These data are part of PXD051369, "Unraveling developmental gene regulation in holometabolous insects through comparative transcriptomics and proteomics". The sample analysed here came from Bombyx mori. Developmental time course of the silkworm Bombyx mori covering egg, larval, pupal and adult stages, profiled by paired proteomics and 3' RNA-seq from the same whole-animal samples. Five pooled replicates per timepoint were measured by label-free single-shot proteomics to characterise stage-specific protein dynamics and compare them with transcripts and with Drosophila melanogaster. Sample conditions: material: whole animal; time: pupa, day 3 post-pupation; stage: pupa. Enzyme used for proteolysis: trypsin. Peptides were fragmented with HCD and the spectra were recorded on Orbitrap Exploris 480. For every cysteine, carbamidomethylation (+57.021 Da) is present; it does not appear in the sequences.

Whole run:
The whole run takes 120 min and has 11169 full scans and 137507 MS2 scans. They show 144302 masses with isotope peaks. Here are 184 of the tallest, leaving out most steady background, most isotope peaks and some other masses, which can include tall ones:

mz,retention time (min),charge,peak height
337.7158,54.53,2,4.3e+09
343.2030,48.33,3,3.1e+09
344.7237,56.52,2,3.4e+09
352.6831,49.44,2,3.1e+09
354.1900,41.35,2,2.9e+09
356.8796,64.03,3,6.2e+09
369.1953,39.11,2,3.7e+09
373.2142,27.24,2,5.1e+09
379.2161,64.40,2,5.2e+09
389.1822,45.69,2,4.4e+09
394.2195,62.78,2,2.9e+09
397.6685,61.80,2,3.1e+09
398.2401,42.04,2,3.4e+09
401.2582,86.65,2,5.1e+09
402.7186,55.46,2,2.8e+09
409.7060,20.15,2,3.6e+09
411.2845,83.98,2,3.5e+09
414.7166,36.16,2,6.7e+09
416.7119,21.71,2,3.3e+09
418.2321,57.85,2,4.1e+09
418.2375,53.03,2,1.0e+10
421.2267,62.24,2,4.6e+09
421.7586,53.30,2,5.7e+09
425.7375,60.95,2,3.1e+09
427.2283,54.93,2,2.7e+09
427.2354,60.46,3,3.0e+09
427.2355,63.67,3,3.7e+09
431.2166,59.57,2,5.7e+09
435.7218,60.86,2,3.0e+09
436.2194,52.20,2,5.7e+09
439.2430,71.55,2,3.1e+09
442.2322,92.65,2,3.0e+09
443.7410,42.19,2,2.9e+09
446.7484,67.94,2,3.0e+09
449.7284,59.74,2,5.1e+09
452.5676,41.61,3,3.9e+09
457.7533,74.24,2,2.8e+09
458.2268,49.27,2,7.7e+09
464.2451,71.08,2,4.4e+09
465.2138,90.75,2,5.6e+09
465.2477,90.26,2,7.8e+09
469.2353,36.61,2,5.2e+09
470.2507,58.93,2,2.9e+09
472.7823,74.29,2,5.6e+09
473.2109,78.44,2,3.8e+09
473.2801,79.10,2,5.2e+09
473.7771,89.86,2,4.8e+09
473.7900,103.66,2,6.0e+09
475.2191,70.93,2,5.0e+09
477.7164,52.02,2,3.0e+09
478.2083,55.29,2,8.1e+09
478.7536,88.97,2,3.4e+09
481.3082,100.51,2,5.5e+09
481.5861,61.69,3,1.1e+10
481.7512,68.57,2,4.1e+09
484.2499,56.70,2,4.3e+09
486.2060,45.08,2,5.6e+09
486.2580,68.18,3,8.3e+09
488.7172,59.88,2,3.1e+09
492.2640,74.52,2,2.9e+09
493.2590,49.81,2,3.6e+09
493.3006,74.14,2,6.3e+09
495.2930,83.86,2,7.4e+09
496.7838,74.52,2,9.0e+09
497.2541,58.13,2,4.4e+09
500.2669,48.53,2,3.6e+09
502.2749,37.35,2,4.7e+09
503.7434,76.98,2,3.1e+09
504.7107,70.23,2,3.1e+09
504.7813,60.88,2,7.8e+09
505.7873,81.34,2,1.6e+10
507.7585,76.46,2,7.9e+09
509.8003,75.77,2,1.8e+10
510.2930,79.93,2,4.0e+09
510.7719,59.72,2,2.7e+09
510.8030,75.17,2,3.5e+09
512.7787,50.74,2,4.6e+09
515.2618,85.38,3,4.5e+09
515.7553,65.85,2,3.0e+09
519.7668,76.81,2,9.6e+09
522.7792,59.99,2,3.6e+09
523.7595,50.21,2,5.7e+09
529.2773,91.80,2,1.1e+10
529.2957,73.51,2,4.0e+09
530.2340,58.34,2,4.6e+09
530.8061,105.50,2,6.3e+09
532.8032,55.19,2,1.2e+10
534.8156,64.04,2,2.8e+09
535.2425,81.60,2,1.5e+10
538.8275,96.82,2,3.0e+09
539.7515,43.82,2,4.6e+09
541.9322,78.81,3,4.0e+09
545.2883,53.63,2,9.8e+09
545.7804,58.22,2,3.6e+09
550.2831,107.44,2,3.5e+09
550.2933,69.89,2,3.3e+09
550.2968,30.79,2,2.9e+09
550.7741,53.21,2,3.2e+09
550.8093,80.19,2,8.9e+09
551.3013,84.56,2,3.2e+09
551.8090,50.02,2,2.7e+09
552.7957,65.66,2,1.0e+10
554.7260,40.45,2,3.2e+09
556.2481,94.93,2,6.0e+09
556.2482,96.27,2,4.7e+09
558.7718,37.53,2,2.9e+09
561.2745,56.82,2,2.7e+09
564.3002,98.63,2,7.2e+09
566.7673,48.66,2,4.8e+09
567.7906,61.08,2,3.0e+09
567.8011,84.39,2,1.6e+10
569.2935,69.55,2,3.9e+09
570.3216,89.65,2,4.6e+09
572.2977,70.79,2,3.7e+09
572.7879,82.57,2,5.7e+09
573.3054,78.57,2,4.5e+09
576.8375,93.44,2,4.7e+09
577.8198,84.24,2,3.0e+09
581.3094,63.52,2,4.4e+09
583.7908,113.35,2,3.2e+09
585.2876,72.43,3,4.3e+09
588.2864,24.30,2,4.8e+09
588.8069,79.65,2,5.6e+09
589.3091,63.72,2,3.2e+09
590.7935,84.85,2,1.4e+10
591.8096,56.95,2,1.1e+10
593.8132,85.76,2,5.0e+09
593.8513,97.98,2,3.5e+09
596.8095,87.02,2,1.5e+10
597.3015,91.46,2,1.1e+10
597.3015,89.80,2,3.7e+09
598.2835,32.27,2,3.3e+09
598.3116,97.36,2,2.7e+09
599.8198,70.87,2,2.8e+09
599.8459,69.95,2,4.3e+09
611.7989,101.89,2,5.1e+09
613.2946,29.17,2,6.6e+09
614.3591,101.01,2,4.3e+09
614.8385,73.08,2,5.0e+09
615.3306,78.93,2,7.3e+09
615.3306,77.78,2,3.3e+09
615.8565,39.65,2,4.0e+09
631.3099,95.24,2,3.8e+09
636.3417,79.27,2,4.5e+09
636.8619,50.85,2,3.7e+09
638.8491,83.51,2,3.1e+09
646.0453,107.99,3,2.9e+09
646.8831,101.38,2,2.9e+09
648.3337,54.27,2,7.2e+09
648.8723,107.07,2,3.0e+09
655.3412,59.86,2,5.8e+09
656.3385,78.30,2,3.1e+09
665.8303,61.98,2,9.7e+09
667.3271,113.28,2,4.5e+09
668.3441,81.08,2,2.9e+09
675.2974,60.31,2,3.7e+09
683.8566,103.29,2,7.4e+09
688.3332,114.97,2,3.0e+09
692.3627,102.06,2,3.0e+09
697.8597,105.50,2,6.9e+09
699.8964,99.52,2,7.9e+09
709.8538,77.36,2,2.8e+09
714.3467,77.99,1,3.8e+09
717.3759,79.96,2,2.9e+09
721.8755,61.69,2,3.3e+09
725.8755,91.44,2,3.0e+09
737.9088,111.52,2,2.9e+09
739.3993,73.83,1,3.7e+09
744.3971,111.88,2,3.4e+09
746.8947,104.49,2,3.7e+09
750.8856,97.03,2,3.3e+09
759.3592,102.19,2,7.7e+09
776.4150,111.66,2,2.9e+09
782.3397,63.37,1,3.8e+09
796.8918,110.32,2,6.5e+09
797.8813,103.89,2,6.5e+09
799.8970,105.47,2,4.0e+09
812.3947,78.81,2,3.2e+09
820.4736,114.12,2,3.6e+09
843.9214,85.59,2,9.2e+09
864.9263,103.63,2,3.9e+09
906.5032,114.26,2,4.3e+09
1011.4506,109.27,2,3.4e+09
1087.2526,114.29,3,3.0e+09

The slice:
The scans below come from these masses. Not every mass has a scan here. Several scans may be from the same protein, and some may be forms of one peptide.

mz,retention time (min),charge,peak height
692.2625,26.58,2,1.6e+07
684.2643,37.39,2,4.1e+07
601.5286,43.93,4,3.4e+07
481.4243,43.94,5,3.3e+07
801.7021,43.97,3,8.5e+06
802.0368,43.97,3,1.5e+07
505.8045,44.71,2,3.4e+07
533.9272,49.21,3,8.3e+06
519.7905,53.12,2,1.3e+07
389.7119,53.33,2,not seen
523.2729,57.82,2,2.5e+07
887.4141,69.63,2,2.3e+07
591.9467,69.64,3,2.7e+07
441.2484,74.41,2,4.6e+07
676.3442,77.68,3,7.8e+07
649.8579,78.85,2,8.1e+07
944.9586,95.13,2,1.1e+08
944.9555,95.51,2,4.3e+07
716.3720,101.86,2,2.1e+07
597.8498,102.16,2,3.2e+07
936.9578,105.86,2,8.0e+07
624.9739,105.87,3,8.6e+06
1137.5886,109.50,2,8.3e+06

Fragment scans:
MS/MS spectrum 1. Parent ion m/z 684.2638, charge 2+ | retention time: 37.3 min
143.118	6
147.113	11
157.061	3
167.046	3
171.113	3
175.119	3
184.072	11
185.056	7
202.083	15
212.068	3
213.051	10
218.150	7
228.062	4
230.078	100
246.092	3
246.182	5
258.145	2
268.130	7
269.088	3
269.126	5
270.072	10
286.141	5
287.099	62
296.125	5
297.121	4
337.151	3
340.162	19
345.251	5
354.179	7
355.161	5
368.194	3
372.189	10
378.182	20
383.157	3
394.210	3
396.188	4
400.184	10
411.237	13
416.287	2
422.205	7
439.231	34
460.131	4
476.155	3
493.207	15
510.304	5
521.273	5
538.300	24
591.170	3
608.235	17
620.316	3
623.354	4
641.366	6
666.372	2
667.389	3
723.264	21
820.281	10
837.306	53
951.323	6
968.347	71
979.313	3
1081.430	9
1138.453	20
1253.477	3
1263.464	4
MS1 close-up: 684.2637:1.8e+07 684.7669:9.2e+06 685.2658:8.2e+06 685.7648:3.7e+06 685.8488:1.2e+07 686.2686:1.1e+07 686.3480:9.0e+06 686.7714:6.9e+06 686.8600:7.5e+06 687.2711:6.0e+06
Best hit: NDGLMNDDDCAK (prob. 0.99)
Ions assigned:
y1 +K: 147.11
y2 +A: 218.15
y3 +C: 378.18
y4 +D: 493.21
y5 +D: 608.24
y6 +D: 723.26
y7 +N: 837.31
y8 +M: 968.35
y9 +L: 1081.43
y10 +G: 1138.45
y11 +D: 1253.48
b2 +ND: 230.08
b3 +G: 287.10
b4 +L: 400.18
y7-NH3: 820.28
y8-NH3: 951.32
b2-H2O: 212.07
b2-NH3: 213.05
b3-H2O: 269.09
b3-NH3: 270.07
b4-NH3: 383.16
a2: 202.08
a4: 372.19
int GL-CO: 143.12
int GL: 171.11
int MN: 246.09
int DGL: 286.14
int NDDD: 460.13

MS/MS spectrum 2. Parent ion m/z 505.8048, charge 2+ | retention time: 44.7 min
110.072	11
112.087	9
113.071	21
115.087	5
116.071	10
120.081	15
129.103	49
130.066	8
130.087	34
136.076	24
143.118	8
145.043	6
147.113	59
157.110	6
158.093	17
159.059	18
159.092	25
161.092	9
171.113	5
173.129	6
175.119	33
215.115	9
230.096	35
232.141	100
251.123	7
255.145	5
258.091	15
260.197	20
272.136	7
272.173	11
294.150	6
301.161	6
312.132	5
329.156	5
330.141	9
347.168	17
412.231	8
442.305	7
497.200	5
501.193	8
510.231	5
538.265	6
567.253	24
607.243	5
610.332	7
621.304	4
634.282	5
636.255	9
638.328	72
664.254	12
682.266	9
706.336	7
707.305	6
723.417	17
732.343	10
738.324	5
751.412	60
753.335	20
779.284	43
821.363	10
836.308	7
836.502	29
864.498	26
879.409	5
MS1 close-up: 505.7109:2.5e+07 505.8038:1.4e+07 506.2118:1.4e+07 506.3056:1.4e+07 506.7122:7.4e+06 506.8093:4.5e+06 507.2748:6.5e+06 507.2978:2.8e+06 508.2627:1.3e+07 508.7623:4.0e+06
Best hit: RPSAPELLK (prob. 0.99)
Ions assigned:
y1 +K: 147.11
y2 +L: 260.20
b4: 412.23
b5++ +P: 255.15
b6 +E: 638.33
b7 +L: 751.41
b8 +L: 864.50
y1-H2O: 129.10
y1-NH3: 130.09
b6-NH3: 621.30
a6: 610.33
a7: 723.42
a8: 836.50
immonium R-NH3: 112.09

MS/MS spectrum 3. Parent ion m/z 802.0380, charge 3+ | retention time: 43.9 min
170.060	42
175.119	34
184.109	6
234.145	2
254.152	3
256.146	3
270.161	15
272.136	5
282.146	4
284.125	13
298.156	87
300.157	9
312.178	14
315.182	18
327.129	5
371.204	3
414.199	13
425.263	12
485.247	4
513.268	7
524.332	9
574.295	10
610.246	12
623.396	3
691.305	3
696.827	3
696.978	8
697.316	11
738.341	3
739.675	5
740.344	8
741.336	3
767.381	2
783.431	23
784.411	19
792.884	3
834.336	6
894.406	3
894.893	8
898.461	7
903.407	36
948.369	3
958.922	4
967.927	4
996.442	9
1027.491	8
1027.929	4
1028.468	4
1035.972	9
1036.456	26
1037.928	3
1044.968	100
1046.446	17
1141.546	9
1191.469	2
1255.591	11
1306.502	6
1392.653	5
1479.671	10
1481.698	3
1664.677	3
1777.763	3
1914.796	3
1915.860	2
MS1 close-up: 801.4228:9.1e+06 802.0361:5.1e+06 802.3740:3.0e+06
Best hit: WKPGEPNDSHNNEDCVVIHR as its M+1 isotope (prob. 0.99)
Ions assigned:
y1 +R: 175.12
y2 +H: 312.18
y3 +I: 425.26
y4 +V: 524.33
y5 +V: 623.40
y6 +C: 783.43
y7 +D: 898.46
y9 +NE: 1141.55
y10 +N: 1255.59
y11 +H: 1392.65
y11++: 696.83
y12 +S: 1479.67
y12++: 740.34
y15++ +PND: 903.41
y16++ +E: 967.93
y17++ +G: 996.44
y18++ +P: 1044.97
y18+++: 696.98
y19+++ +K: 739.68
b2 +WK: 315.18
y15-H2O++: 894.41
y15-NH3++: 894.89
y16-H2O++: 958.92
y18-NH3++: 1036.46
b2-NH3: 298.16
int PGE: 284.13
int PND: 327.13
int PGEPND: 610.25
y18+++ 13C: 697.32

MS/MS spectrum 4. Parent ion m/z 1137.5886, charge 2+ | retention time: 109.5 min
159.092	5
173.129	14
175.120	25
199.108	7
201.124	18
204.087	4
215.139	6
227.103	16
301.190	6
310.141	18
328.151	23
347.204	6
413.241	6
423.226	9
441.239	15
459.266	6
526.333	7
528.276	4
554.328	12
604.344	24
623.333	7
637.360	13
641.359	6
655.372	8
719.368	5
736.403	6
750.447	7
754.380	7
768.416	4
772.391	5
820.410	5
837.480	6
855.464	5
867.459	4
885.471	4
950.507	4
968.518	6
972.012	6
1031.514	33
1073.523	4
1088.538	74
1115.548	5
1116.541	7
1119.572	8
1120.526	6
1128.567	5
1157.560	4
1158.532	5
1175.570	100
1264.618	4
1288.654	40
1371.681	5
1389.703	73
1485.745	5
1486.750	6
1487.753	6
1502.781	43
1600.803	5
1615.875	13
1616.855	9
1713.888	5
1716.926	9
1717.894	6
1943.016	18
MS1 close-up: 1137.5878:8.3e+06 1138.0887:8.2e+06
Best hit: SLMPETLLTLSGPNTDSGLTAR (prob. 0.99)
Ions assigned:
y1 +R: 175.12
y3 +TA: 347.20
y6 +SGL: 604.34
y7 +D: 719.37
y10 +PNT: 1031.51
y11 +G: 1088.54
y12 +S: 1175.57
y13 +L: 1288.65
y14 +T: 1389.70
y15 +L: 1502.78
y16 +L: 1615.88
y17 +T: 1716.93
y19 +PE: 1943.02
y19++: 972.01
b2 +SL: 201.12
b7: 772.39
b8 +L: 885.47
y12-H2O: 1157.56
y12-NH3: 1158.53
y14-H2O: 1371.68
b7-H2O: 754.38
b9-H2O: 968.52
a2: 173.13
int PE-CO: 199.11
int TL: 215.14
int PE: 227.10
int PET-H2O: 310.14
int PET: 328.15
int PETL: 441.24
int PETLLT: 655.37

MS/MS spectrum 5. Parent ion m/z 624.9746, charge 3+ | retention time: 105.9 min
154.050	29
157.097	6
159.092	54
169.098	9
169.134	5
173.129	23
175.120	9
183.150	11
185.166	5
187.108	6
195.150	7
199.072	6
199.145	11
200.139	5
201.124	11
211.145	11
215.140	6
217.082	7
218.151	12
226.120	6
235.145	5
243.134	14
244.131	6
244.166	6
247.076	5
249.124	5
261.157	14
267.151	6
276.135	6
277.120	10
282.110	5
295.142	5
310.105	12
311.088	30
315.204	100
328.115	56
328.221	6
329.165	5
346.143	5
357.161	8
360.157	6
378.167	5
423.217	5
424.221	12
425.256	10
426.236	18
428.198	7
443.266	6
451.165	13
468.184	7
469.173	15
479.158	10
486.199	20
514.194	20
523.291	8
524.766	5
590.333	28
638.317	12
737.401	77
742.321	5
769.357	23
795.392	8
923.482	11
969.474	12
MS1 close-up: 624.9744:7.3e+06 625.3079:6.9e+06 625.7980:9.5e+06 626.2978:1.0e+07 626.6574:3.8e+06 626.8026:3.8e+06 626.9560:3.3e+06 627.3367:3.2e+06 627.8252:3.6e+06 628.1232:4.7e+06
Best hit: GVFETVDGVSIMDVYNK (prob. 0.90)
Ions assigned:
y2 +NK: 261.16
y3 +Y: 424.22
y4 +V: 523.29
y5 +D: 638.32
y6 +M: 769.36
y8 +SI: 969.47
b2 +GV: 157.10
y2-NH3: 244.13

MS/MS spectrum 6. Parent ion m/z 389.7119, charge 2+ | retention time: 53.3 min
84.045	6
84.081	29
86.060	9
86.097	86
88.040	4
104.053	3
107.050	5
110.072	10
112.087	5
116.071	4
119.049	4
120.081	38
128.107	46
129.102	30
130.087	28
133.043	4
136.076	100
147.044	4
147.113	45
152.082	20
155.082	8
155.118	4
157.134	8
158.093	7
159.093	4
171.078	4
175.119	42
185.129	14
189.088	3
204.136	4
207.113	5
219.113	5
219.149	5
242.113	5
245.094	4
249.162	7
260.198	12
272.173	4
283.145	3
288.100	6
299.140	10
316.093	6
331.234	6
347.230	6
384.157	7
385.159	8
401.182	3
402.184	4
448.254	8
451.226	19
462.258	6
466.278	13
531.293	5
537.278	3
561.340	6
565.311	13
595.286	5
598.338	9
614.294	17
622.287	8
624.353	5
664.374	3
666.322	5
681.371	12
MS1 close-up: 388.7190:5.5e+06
Best hit: PGSAPPPR (prob. 0.75); or other (prob. 0.25)
Ions assigned:
y1 +R: 175.12
y2 +P: 272.17
y4 +PP: 466.28
y6 +SA: 624.35
y7 +G: 681.37
b2 +PG: 155.08
b3 +S: 242.11
y1-NH3: 158.09
immonium R-NH3: 112.09

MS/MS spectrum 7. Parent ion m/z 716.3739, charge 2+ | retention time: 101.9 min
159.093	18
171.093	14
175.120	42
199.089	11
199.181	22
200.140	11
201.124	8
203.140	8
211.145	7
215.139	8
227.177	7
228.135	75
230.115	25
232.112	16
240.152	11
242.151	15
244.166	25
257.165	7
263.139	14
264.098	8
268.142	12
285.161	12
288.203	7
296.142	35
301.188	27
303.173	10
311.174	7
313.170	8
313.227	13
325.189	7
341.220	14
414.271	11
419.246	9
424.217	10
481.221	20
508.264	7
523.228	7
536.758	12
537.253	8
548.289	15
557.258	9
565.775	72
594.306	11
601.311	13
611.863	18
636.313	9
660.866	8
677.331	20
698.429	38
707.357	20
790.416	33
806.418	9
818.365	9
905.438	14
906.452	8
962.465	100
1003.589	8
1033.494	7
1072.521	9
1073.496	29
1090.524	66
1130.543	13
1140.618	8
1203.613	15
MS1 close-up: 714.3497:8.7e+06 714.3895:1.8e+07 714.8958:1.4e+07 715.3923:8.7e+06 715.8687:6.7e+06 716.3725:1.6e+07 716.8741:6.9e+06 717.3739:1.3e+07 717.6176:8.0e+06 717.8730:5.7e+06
Best hit: GGLLQGDIEEMIR as its M+1 isotope (prob. 0.99)
Ions assigned:
y1 +R: 175.12
y2 +I: 288.20
y3 +M: 419.25
y4 +E: 548.29
y5 +E: 677.33
y6 +I: 790.42
y7 +D: 905.44
y8 +G: 962.47
y9 +Q: 1090.52
y10 +L: 1203.61
b3 +GGL: 228.14
b4 +L: 341.22
y9-H2O: 1072.52
y9-NH3: 1073.50
y9-H2O++: 536.76
y9-NH3++: 537.25
a3: 200.14
a4: 313.23
parent-NH3++: 707.36
int LL-CO: 199.18
int LL: 227.18
int LQ: 242.15

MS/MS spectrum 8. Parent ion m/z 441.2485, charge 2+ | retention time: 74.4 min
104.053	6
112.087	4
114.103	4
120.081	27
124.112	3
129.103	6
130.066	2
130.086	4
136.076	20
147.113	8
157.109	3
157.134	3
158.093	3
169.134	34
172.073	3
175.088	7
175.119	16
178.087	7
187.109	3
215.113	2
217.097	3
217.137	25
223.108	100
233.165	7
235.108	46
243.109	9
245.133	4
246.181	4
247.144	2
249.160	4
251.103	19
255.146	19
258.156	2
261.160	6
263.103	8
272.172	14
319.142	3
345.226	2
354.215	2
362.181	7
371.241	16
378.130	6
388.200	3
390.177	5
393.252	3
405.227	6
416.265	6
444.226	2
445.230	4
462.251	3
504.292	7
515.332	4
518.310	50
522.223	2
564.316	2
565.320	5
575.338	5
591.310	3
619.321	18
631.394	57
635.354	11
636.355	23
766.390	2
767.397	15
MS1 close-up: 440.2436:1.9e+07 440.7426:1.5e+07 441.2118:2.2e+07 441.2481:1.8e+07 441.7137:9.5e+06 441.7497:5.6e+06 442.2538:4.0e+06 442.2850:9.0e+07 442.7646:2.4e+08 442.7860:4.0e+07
Best hit: SYLFVPR (prob. 0.99)
Ions assigned:
y1 +R: 175.12
y2 +P: 272.17
y3 +V: 371.24
y4 +F: 518.31
y5 +L: 631.39
b2 +SY: 251.10
y1-H2O: 157.11
y1-NH3: 158.09
y2-NH3: 255.15
y3-NH3: 354.22
a2: 223.11
int LF-CO: 233.17
int FV: 247.14
int LF: 261.16
immonium R-NH3: 112.09
immonium F: 120.08
immonium Y: 136.08

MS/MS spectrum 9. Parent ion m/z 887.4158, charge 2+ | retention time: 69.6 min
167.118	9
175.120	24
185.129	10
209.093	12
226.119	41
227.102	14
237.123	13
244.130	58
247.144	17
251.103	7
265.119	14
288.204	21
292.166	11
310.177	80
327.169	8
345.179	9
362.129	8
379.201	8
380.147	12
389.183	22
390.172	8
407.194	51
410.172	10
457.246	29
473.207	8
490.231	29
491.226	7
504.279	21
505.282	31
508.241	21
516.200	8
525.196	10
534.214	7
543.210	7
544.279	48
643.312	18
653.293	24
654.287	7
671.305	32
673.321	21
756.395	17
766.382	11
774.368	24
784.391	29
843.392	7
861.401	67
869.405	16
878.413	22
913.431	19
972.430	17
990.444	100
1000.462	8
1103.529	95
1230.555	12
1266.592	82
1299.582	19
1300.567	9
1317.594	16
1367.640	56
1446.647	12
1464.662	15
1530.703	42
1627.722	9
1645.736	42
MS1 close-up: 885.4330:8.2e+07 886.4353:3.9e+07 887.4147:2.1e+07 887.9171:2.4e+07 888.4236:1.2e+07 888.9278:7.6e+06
Best hit: KDYTYIESTESFYK (prob. 0.99)
Ions assigned:
y2 +YK: 310.18
y3 +F: 457.25
y4 +S: 544.28
y5 +E: 673.32
y6 +T: 774.37
y7 +S: 861.40
y8 +E: 990.44
y9 +I: 1103.53
y10 +Y: 1266.59
y11 +T: 1367.64
y12 +Y: 1530.70
y13 +D: 1645.74
b2 +KD: 244.13
b3 +Y: 407.19
b4 +T: 508.24
b5 +Y: 671.31
b6 +I: 784.39
b7 +E: 913.43
b8 +S: 1000.46
b10 +TE: 1230.56
b11 +S: 1317.59
b12 +F: 1464.66
b13 +Y: 1627.72
y2-H2O: 292.17
y7-H2O: 843.39
y8-H2O: 972.43
b2-H2O: 226.12
b2-NH3: 227.10
b3-H2O: 389.18
b4-H2O: 490.23
b5-H2O: 653.29
b6-H2O: 766.38
b11-H2O: 1299.58
b11-NH3: 1300.57
b12-H2O: 1446.65
a3: 379.20
a5: 643.31
a6: 756.40
parent-H2O++: 878.41
int YT-CO: 237.12
int YT: 265.12
int DYT: 380.15
int DYTY: 543.21

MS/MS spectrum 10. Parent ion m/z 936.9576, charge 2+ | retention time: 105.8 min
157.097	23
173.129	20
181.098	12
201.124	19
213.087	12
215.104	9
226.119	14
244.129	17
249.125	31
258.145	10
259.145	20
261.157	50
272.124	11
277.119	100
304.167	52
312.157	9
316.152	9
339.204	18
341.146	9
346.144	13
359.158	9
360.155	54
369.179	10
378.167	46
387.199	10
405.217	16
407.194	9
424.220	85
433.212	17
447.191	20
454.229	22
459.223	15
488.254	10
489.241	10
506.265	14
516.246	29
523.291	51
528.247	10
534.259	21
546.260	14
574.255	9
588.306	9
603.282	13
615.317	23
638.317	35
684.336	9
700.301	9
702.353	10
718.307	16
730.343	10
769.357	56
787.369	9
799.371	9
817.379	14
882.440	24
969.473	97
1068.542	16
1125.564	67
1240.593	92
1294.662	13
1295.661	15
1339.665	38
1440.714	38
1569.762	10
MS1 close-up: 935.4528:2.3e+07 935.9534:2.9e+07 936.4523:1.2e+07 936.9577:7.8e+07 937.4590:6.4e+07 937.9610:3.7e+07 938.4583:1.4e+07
Same neutral mass as scan 5, at another charge and at about the same time. The peaks in common include scan 5's b2, y2, y3, y4, y5, y6 and y8.
Best hit: GVFETVDGVSIMDVYNK (prob. 0.99)
Ions assigned:
y2 +NK: 261.16
y3 +Y: 424.22
y4 +V: 523.29
y5 +D: 638.32
y6 +M: 769.36
y7 +I: 882.44
y8 +S: 969.47
y9 +V: 1068.54
y10 +G: 1125.56
y11 +D: 1240.59
y12 +V: 1339.67
y13 +T: 1440.71
y14 +E: 1569.76
b2 +GV: 157.10
b3 +F: 304.17
b4 +E: 433.21
b5 +T: 534.26
y2-NH3: 244.13
y3-NH3: 407.19
y4-NH3: 506.27
b5-H2O: 516.25
b6-H2O: 615.32
b7-H2O: 730.34
b8-H2O: 787.37
a4: 405.22
int TV-CO: 173.13
int TV: 201.12
int VD: 215.10
int FE-CO: 249.13
int VDG: 272.12
int FE: 277.12
int TVD: 316.15
int MDV: 346.14
int DGVS: 359.16
int FET-H2O: 360.16
int FET: 378.17
int SIMD: 447.19

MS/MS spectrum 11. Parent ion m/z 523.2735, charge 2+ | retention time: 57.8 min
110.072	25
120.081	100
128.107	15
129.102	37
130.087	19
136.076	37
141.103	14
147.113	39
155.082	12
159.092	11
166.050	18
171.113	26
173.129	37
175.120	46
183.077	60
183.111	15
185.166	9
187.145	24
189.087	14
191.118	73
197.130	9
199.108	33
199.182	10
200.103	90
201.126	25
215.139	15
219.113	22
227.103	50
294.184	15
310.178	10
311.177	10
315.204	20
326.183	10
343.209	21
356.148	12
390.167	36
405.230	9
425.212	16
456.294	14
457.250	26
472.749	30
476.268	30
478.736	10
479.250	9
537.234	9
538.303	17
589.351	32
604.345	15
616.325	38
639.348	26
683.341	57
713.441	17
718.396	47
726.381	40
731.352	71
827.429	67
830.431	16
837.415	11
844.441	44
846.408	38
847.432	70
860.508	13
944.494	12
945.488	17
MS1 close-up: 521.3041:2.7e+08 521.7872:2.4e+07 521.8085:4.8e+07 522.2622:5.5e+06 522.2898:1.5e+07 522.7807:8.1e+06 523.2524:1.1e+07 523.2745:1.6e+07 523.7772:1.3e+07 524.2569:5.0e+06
Best hit: TPEEIAVMR (prob. 0.99)
Ions assigned:
y1 +R: 175.12
y3 +VM: 405.23
y4 +A: 476.27
y5 +I: 589.35
y6 +E: 718.40
y7 +E: 847.43
y8 +P: 944.49
y8++: 472.75
b2 +TP: 199.11
a2: 171.11

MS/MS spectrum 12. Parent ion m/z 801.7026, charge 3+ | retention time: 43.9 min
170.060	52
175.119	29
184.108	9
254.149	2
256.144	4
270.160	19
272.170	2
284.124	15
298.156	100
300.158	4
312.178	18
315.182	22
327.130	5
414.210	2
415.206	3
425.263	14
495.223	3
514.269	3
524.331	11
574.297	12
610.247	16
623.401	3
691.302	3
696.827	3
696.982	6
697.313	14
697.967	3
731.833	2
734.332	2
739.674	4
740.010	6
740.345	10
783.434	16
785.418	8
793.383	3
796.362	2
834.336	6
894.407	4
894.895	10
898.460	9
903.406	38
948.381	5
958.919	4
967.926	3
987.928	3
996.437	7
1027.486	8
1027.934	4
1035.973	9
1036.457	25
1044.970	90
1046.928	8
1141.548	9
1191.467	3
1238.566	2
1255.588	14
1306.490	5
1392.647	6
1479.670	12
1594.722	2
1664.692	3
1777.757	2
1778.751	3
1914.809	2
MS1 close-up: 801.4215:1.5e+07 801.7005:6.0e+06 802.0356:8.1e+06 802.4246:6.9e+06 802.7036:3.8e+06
Best hit: WKPGEPNDSHNNEDCVVIHR (prob. 0.99)
Ions assigned:
y1 +R: 175.12
y2 +H: 312.18
y3 +I: 425.26
y4 +V: 524.33
y5 +V: 623.40
y6 +C: 783.43
y7 +D: 898.46
y9 +NE: 1141.55
y10 +N: 1255.59
y11 +H: 1392.65
y11++: 696.83
y12 +S: 1479.67
y12++: 740.35
y15++ +PND: 903.41
y16++ +E: 967.93
y17++ +G: 996.44
y18++ +P: 1044.97
y18+++: 696.98
y19+++ +K: 739.67
b2 +WK: 315.18
y10-NH3: 1238.57
y12-NH3++: 731.83
y15-H2O++: 894.41
y15-NH3++: 894.90
y16-H2O++: 958.92
y17-NH3++: 987.93
y18-NH3++: 1036.46
b2-NH3: 298.16
int PGE: 284.12
int PND: 327.13
int PGEPN: 495.22
int PGEPND: 610.25
y18+++ 13C: 697.31
y19+++ 13C: 740.01

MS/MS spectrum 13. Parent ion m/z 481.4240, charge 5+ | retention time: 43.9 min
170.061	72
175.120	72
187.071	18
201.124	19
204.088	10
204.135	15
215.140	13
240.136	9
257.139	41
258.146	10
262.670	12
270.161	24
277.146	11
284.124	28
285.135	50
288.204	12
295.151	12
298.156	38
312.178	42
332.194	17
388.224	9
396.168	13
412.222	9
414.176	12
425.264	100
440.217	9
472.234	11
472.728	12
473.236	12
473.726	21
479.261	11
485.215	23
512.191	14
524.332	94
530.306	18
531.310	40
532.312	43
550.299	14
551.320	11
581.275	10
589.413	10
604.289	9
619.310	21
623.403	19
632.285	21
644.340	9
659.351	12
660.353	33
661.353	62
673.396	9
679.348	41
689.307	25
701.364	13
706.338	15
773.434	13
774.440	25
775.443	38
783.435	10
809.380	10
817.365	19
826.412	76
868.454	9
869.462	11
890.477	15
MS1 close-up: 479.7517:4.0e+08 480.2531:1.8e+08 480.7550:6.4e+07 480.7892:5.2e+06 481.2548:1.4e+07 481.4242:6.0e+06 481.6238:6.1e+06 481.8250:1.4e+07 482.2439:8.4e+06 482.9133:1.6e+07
Same neutral mass as scan 12, at another charge and at about the same time. Shared peaks include that scan's y1, y2, y3, y4, y5 and y6.
Best hit: WKPGEPNDSHNNEDCVVIHR (prob. 0.90)
Ions assigned:
y1 +R: 175.12
y2 +H: 312.18
y3 +I: 425.26
y4 +V: 524.33
y4++: 262.67
y5 +V: 623.40
y6 +C: 783.44
y2-NH3: 295.15
b2-NH3: 298.16
b5-NH3: 581.28
int PGE: 284.12
int KPGE: 412.22

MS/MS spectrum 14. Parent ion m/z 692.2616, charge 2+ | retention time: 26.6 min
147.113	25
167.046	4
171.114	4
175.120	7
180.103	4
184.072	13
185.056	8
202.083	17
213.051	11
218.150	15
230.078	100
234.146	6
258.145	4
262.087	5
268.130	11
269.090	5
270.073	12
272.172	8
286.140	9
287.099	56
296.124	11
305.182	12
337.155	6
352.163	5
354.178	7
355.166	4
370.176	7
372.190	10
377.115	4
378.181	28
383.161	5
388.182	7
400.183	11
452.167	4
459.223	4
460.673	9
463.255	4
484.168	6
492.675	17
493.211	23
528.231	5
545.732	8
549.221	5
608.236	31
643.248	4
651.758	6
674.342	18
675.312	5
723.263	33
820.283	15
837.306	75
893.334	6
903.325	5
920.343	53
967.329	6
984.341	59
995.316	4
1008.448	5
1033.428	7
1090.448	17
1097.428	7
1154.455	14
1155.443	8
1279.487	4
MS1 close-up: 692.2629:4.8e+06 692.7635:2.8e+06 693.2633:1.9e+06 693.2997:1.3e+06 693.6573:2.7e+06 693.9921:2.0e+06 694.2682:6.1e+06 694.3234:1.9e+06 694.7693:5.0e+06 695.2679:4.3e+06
Relative to scan 1, this peptide measures about 16.00 Da heavier. Shared peaks include that scan's b4, y1, y2, y3, y4, y5, y6 and y7. Shifted by that mass: that scan's y8 to 984.34, y9 to 1097.43, y10 to 1154.46.
Best hit: NDGLM[+15.9949]NDDDCAK (prob. 0.99)
Ions assigned:
y1 +K: 147.11
y2 +A: 218.15
y3 +C: 378.18
y4 +D: 493.21
y5 +D: 608.24
y6 +D: 723.26
y7 +N: 837.31
y8 +M[+15.9949]: 984.34
y8++: 492.68
y9 +L: 1097.43
y9++: 549.22
y10 +G: 1154.46
b2 +ND: 230.08
b3 +G: 287.10
b4 +L: 400.18
y7-NH3: 820.28
y8-CH4SO: 920.34
y8-CH4SO++: 460.67
y9-CH4SO: 1033.43
y10-CH4SO: 1090.45
b2-NH3: 213.05
b3-H2O: 269.09
b3-NH3: 270.07
b4-NH3: 383.16
b6-H2O: 643.25
a2: 202.08
a4: 372.19
int GL: 171.11
int M[+15.9949]N: 262.09
int DGL: 286.14
int M[+15.9949]ND: 377.12

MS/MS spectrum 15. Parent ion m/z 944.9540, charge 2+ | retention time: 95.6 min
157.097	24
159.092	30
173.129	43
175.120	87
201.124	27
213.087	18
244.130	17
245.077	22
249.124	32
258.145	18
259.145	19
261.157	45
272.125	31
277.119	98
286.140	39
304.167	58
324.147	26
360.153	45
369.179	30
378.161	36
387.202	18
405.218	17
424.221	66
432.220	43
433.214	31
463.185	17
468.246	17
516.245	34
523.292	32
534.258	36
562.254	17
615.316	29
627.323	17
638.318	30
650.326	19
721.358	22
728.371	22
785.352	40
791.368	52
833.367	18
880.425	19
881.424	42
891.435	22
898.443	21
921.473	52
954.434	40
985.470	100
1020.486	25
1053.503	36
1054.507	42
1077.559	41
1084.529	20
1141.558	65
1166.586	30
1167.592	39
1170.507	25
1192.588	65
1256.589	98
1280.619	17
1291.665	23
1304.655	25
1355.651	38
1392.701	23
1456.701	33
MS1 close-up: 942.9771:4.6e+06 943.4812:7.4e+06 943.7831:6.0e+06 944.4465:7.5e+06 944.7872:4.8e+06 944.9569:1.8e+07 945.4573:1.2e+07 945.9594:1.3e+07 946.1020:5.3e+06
Against scan 5, the neutral mass is about 15.99 Da heavier. Recurring here: that scan's b2, y2, y3, y4 and y5. Moved by the same mass: scan 5's y6 to 785.35, y8 to 985.47.
Best hit: GVFETVDGVSIM[+15.9949]DVYNK (prob. 0.99)
Ions assigned:
y2 +NK: 261.16
y3 +Y: 424.22
y4 +V: 523.29
y5 +D: 638.32
y6 +M[+15.9949]: 785.35
y7 +I: 898.44
y8 +S: 985.47
y9 +V: 1084.53
y10 +G: 1141.56
y11 +D: 1256.59
y12 +V: 1355.65
y13 +T: 1456.70
b2 +GV: 157.10
b3 +F: 304.17
b4 +E: 433.21
b5 +T: 534.26
y2-NH3: 244.13
y6-CH4SO: 721.36
y7-H2O: 880.43
y8-CH4SO: 921.47
y10-CH4SO: 1077.56
y11-CH4SO: 1192.59
y12-CH4SO: 1291.67
y13-CH4SO: 1392.70
b5-H2O: 516.25
b6-H2O: 615.32
a4: 405.22
int VDG: 272.13
int SIM[+15.9949]D: 463.19

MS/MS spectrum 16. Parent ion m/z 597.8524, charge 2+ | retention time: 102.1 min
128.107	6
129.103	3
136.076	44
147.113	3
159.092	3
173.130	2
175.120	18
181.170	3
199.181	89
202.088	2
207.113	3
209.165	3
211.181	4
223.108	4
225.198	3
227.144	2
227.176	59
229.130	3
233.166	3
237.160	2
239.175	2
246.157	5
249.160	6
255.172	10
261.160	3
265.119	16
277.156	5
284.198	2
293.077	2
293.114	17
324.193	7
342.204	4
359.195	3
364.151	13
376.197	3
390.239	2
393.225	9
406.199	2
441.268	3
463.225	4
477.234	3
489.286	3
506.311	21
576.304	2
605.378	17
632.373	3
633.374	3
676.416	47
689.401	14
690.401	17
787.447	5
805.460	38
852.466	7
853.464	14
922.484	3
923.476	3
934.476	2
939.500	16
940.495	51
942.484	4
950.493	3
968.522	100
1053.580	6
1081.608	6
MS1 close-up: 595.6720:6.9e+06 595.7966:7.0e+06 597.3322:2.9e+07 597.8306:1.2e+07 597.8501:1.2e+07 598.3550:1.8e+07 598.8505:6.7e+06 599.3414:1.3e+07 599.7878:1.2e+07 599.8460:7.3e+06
Best hit: LIYEAVLFAR (prob. 0.90)
Ions assigned:
y1 +R: 175.12
y2 +A: 246.16
y3 +F: 393.23
y4 +L: 506.31
y5 +V: 605.38
y6 +A: 676.42
y7 +E: 805.46
y8 +Y: 968.52
y9 +I: 1081.61
b2 +LI: 227.18
b3 +Y: 390.24
y2-NH3: 229.13
y3-NH3: 376.20
y4-NH3: 489.29
y7-H2O: 787.45
b2-H2O: 209.17
a2: 199.18
int LF-CO: 233.17
int IY-CO: 249.16
int LF: 261.16
int YE-CO: 265.12
int IY: 277.16
int AVL: 284.20
int YE: 293.11
int YEA: 364.15
int IYE: 406.20
int IYEA: 477.23
immonium Y: 136.08

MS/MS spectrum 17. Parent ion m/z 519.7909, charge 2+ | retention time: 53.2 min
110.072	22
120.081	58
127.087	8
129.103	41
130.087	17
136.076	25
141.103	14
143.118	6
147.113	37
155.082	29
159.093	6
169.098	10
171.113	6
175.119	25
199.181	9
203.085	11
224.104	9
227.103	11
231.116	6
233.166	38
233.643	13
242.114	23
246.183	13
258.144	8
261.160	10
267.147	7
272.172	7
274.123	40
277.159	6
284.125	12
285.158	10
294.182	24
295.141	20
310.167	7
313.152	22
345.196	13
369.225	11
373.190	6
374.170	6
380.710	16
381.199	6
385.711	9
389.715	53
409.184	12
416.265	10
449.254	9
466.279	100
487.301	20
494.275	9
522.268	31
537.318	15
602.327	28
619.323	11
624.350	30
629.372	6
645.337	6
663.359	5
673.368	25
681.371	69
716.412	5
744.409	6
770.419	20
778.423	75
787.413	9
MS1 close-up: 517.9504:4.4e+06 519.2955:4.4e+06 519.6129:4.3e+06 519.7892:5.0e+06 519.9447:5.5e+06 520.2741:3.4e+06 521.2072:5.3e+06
Best hit: LFPGSAPPPR (prob. 0.99)
Ions assigned:
y1 +R: 175.12
y2 +P: 272.17
y3 +P: 369.23
y4 +P: 466.28
y5 +A: 537.32
y6 +S: 624.35
y7 +G: 681.37
y8 +P: 778.42
y8++: 389.72
b2 +LF: 261.16
y4-NH3: 449.25
y7-H2O: 663.36
y8-H2O++: 380.71
y8-NH3++: 381.20
a2: 233.17
int PG-CO: 127.09
int AP-CO: 141.10
int PG: 155.08
int AP: 169.10
int PGS-H2O: 224.10
int PGS: 242.11
int PGSA: 313.15
immonium F: 120.08
Likely also present: AAEHLPPAPADAVAAR (3+), giving b4 409.18, y4 416.27, y5 487.30, b5 522.27, y6 602.33, b6 619.32, y7 673.37, y8 770.42, b8 787.41

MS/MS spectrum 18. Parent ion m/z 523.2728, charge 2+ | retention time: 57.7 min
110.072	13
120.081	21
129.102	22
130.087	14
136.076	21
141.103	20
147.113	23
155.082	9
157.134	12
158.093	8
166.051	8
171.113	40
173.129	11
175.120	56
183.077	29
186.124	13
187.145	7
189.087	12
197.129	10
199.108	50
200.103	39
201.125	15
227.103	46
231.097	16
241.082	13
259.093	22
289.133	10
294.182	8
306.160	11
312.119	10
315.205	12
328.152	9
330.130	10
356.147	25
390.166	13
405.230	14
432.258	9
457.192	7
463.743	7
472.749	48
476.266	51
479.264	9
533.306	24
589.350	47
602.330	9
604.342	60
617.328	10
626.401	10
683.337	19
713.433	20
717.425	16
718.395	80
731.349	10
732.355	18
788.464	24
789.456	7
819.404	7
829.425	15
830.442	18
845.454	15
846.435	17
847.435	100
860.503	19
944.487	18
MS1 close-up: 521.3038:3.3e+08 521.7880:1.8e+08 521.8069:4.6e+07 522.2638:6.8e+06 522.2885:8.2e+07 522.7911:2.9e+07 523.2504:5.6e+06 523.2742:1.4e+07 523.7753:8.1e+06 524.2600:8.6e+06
Same precursor as scan 11 and at about the same time. Recurring here: that scan's y1, y3, y4, y5, y6, y7, y8 and y8++.
Best hit: TPEEIAVMR (prob. 0.99)
Ions assigned:
y1 +R: 175.12
y2 +M: 306.16
y3 +V: 405.23
y4 +A: 476.27
y5 +I: 589.35
y6 +E: 718.40
y7 +E: 847.44
y8 +P: 944.49
y8++: 472.75
b2 +TP: 199.11
b3 +E: 328.15
b4 +E: 457.19
y1-NH3: 158.09
y2-NH3: 289.13
y7-H2O: 829.43
y8-H2O++: 463.74
a2: 171.11
int PE: 227.10
int EE-CO: 231.10
int EE-H2O: 241.08
int EE: 259.09
int PEE: 356.15

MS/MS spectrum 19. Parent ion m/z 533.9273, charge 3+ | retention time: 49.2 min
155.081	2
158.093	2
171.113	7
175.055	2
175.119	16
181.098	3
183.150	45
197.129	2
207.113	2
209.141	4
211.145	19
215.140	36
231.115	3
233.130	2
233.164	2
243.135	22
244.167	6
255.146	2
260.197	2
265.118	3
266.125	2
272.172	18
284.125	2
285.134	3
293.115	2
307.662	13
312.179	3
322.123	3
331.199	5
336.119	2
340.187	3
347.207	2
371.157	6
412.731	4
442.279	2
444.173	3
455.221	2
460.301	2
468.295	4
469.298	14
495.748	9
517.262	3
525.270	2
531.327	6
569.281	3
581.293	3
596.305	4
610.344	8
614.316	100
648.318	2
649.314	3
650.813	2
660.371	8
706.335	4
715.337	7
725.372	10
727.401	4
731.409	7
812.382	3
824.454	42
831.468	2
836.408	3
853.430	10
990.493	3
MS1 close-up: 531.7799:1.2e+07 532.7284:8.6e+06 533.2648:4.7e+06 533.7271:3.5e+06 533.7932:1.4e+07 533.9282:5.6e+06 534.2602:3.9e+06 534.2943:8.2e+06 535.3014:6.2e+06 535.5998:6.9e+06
Best hit: GLEYFHQN[+0.9840]GQIHR (prob. 0.99)
Ions assigned:
y1 +R: 175.12
y2 +H: 312.18
y5 +GQI: 610.34
y6 +N[+0.9840]: 725.37
y7 +Q: 853.43
y8 +H: 990.49
y8++: 495.75
y9++ +F: 569.28
y10++ +Y: 650.81
y11++ +E: 715.34
b2 +GL: 171.11
y1-NH3: 158.09
y7-NH3: 836.41
y11-H2O++: 706.34

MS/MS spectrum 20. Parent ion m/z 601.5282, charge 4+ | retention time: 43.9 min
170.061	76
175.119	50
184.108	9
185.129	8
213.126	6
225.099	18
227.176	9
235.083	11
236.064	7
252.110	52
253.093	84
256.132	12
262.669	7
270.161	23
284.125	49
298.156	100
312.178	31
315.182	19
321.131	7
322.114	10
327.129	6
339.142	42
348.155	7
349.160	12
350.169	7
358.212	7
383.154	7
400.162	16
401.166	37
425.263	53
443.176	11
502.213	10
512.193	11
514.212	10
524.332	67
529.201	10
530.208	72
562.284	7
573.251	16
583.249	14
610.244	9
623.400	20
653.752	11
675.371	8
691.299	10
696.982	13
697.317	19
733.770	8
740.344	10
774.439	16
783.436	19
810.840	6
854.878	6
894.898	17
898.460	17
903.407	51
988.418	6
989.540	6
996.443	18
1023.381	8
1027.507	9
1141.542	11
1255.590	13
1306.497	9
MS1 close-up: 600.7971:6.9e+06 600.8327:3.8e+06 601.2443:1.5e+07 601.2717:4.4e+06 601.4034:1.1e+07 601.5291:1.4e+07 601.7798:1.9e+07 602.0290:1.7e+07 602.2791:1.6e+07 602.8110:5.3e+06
Same neutral mass as scan 13, in a different charge state and at about the same time. The peaks in common include that scan's y1, y2, y3, y4, y4++, y5 and y6.
Best hit: WKPGEPNDSHNNEDCVVIHR (prob. 0.99)
Ions assigned:
y1 +R: 175.12
y2 +H: 312.18
y3 +I: 425.26
y4 +V: 524.33
y4++: 262.67
y5 +V: 623.40
y6 +C: 783.44
y7 +D: 898.46
y8 +E: 1027.51
y9 +N: 1141.54
y10 +N: 1255.59
y12++ +SH: 740.34
y14++ +ND: 854.88
y15++ +P: 903.41
y17++ +GE: 996.44
y18+++ +P: 696.98
b2 +WK: 315.18
b14++: 810.84
y15-NH3++: 894.90
b2-NH3: 298.16
int SH: 225.10
int HN: 252.11
int PGE: 284.13
int SHN-H2O: 321.13
int PND: 327.13
int SHN: 339.14
int PGEPND: 610.24
y18+++ 13C: 697.32

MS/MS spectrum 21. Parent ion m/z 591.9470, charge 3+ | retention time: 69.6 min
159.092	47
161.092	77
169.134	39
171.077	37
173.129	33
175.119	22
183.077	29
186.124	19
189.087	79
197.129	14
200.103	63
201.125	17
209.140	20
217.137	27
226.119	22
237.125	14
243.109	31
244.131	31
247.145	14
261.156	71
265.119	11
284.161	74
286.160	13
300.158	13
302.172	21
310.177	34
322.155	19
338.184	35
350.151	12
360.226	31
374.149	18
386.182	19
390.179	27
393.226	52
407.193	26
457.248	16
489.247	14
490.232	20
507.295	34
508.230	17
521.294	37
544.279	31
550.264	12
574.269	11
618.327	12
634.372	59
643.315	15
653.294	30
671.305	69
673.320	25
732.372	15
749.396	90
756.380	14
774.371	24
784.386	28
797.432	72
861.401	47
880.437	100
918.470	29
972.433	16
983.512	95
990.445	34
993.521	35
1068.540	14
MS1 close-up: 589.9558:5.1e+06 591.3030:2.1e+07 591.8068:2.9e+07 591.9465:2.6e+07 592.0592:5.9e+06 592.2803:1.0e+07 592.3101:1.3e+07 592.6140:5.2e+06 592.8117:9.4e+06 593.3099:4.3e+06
The same neutral mass as scan 9, at another charge and at about the same time. Shared peaks include scan 9's b6, y2, y3, y4, y5, y6, y7 and y8.
Best hit: KDYTYIESTESFYK (prob. 0.99)
Ions assigned:
y2 +YK: 310.18
y3 +F: 457.25
y4 +S: 544.28
y5 +E: 673.32
y6 +T: 774.37
y7 +S: 861.40
y8 +E: 990.45
b2 +KD: 244.13
b3 +Y: 407.19
b5 +TY: 671.31
b6 +I: 784.39
y8-H2O: 972.43
b2-H2O: 226.12
b4-H2O: 490.23
b5-H2O: 653.29
a5: 643.32
Likely also present: TSLMNQFVNK (2+), giving b2 189.09, y2 261.16, b3 302.17, y3 360.23, y4 507.30, y6 749.40, y7 880.44, y8 993.52

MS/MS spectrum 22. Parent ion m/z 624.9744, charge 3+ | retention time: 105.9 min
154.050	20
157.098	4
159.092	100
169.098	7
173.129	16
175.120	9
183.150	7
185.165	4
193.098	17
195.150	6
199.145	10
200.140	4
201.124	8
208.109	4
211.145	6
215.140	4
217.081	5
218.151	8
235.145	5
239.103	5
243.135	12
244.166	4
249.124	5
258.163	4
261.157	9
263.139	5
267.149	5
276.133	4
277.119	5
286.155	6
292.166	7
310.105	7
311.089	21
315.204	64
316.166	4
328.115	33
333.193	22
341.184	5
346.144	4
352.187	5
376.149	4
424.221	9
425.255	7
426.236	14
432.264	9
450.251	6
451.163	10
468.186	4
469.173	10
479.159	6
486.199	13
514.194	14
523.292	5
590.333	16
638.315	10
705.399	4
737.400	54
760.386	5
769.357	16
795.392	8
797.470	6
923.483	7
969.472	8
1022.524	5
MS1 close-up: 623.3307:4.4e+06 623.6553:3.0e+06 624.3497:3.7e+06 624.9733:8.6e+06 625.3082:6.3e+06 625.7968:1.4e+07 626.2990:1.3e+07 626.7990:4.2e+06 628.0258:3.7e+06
The same precursor as scan 5 and at about the same time. The peaks in common include that scan's b2, y2, y3, y4, y5, y6 and y8.
Best hit: GVFETVDGVSIMDVYNK (prob. 0.90)
Ions assigned:
y2 +NK: 261.16
y3 +Y: 424.22
y4 +V: 523.29
y5 +D: 638.32
y6 +M: 769.36
y8 +SI: 969.47
b2 +GV: 157.10
b3-H2O: 286.16

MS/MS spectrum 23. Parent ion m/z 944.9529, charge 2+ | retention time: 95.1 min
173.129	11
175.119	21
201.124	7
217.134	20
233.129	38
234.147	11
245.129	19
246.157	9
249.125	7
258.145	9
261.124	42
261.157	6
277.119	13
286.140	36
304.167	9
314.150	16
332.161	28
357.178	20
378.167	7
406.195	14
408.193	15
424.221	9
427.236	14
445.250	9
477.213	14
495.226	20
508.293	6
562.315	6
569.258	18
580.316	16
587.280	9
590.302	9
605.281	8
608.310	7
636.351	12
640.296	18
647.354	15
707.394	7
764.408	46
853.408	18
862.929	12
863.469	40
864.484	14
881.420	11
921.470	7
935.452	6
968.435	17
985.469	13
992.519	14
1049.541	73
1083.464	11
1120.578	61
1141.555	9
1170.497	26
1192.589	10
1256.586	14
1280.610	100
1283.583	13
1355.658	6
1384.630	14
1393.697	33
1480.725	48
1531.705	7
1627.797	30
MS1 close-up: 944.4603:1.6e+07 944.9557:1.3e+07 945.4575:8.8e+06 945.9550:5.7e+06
Best hit: YPFSLCAGEVGAGAYVAR as its M+1 isotope (prob. 0.90)
Ions assigned:
y1 +R: 175.12
y2 +A: 246.16
y4 +YV: 508.29
y6 +GA: 636.35
y8 +GA: 764.41
y9 +V: 863.47
y10 +E: 992.52
y11 +G: 1049.54
y12 +A: 1120.58
y13 +C: 1280.61
y14 +L: 1393.70
y15 +S: 1480.73
y16 +F: 1627.80
y17++ +P: 862.93
b2 +YP: 261.12
b3 +F: 408.19
b4 +S: 495.23
b5 +L: 608.31
b4-H2O: 477.21
b5-H2O: 590.30
a2: 233.13
a5: 580.32
parent-H2O++: 935.45
int SL-CO: 173.13
int SL: 201.12
int PF-CO: 217.13
int PF: 245.13
int GEV: 286.14
int PFS-H2O: 314.15
int PFS: 332.16
int AGEV: 357.18
int PFSL: 445.25
int PFSLC: 605.28

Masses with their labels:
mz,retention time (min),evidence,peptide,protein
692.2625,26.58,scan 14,NDGLM[+15.9949]NDDDCAK,BmMBP
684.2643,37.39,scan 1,NDGLMNDDDCAK,BmMBP
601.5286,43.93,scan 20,WKPGEPNDSHNNEDCVVIHR,BmMBP
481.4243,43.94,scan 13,WKPGEPNDSHNNEDCVVIHR,BmMBP
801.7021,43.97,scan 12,WKPGEPNDSHNNEDCVVIHR,BmMBP
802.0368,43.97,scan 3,WKPGEPNDSHNNEDCVVIHR as its M+1 isotope,BmMBP
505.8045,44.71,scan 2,RPSAPELLK,non-specific serine/threonine protein kinase (A0A8R1WMC5)
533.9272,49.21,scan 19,GLEYFHQN[+0.9840]GQIHR,non-specific serine/threonine protein kinase (A0A8R1WMC5)
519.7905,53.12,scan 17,LFPGSAPPPR,non-specific serine/threonine protein kinase (A0A8R1WMC5)
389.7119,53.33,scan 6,PGSAPPPR (uncertain),"non-specific serine/threonine protein kinase (A0A8R1WMC5), if the peptide is right"
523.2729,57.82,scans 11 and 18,TPEEIAVMR,Xaa-Pro dipeptidase (A0A8R2M4C2)
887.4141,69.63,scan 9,KDYTYIESTESFYK,BmMBP
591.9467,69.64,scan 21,KDYTYIESTESFYK,BmMBP
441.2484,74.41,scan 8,SYLFVPR,Xaa-Pro dipeptidase (A0A8R2M4C2)
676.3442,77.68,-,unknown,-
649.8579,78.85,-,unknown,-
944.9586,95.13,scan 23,YPFSLCAGEVGAGAYVAR as its M+1 isotope,Hemocytin (P98092)
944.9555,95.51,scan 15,GVFETVDGVSIM[+15.9949]DVYNK,BmMBP
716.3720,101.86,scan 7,GGLLQGDIEEMIR as its M+1 isotope,Xaa-Pro dipeptidase (A0A8R2M4C2)
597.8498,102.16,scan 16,LIYEAVLFAR,Xaa-Pro dipeptidase (A0A8R2M4C2)
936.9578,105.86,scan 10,GVFETVDGVSIMDVYNK,BmMBP
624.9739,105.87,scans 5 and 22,GVFETVDGVSIMDVYNK,BmMBP
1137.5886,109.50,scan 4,SLMPETLLTLSGPNTDSGLTAR,Xaa-Pro dipeptidase (A0A8R2M4C2)

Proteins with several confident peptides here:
- Scans 1, 3, 5, 9, 10, 12, 13, 14, 15, 20, 21 and 22: 4 peptides of Multi-binding protein (BmMBP, Q0KKW8). These scans cover residues 31-44 and 102-150 of its 318 residues.
- Scans 2, 17 and 19: 3 peptides of non-specific serine/threonine protein kinase (101735523, A0A8R1WMC5). These scans cover residues 131-143, 277-285 and 451-460 of its 490 residues. Scan 6 may belong here too.
- Scans 4, 7, 8, 11, 16 and 18: 5 peptides of Xaa-Pro dipeptidase (A0A8R2M4C2). These scans cover residues 140-146, 185-206, 235-243, 351-360 and 391-403 of its 540 residues.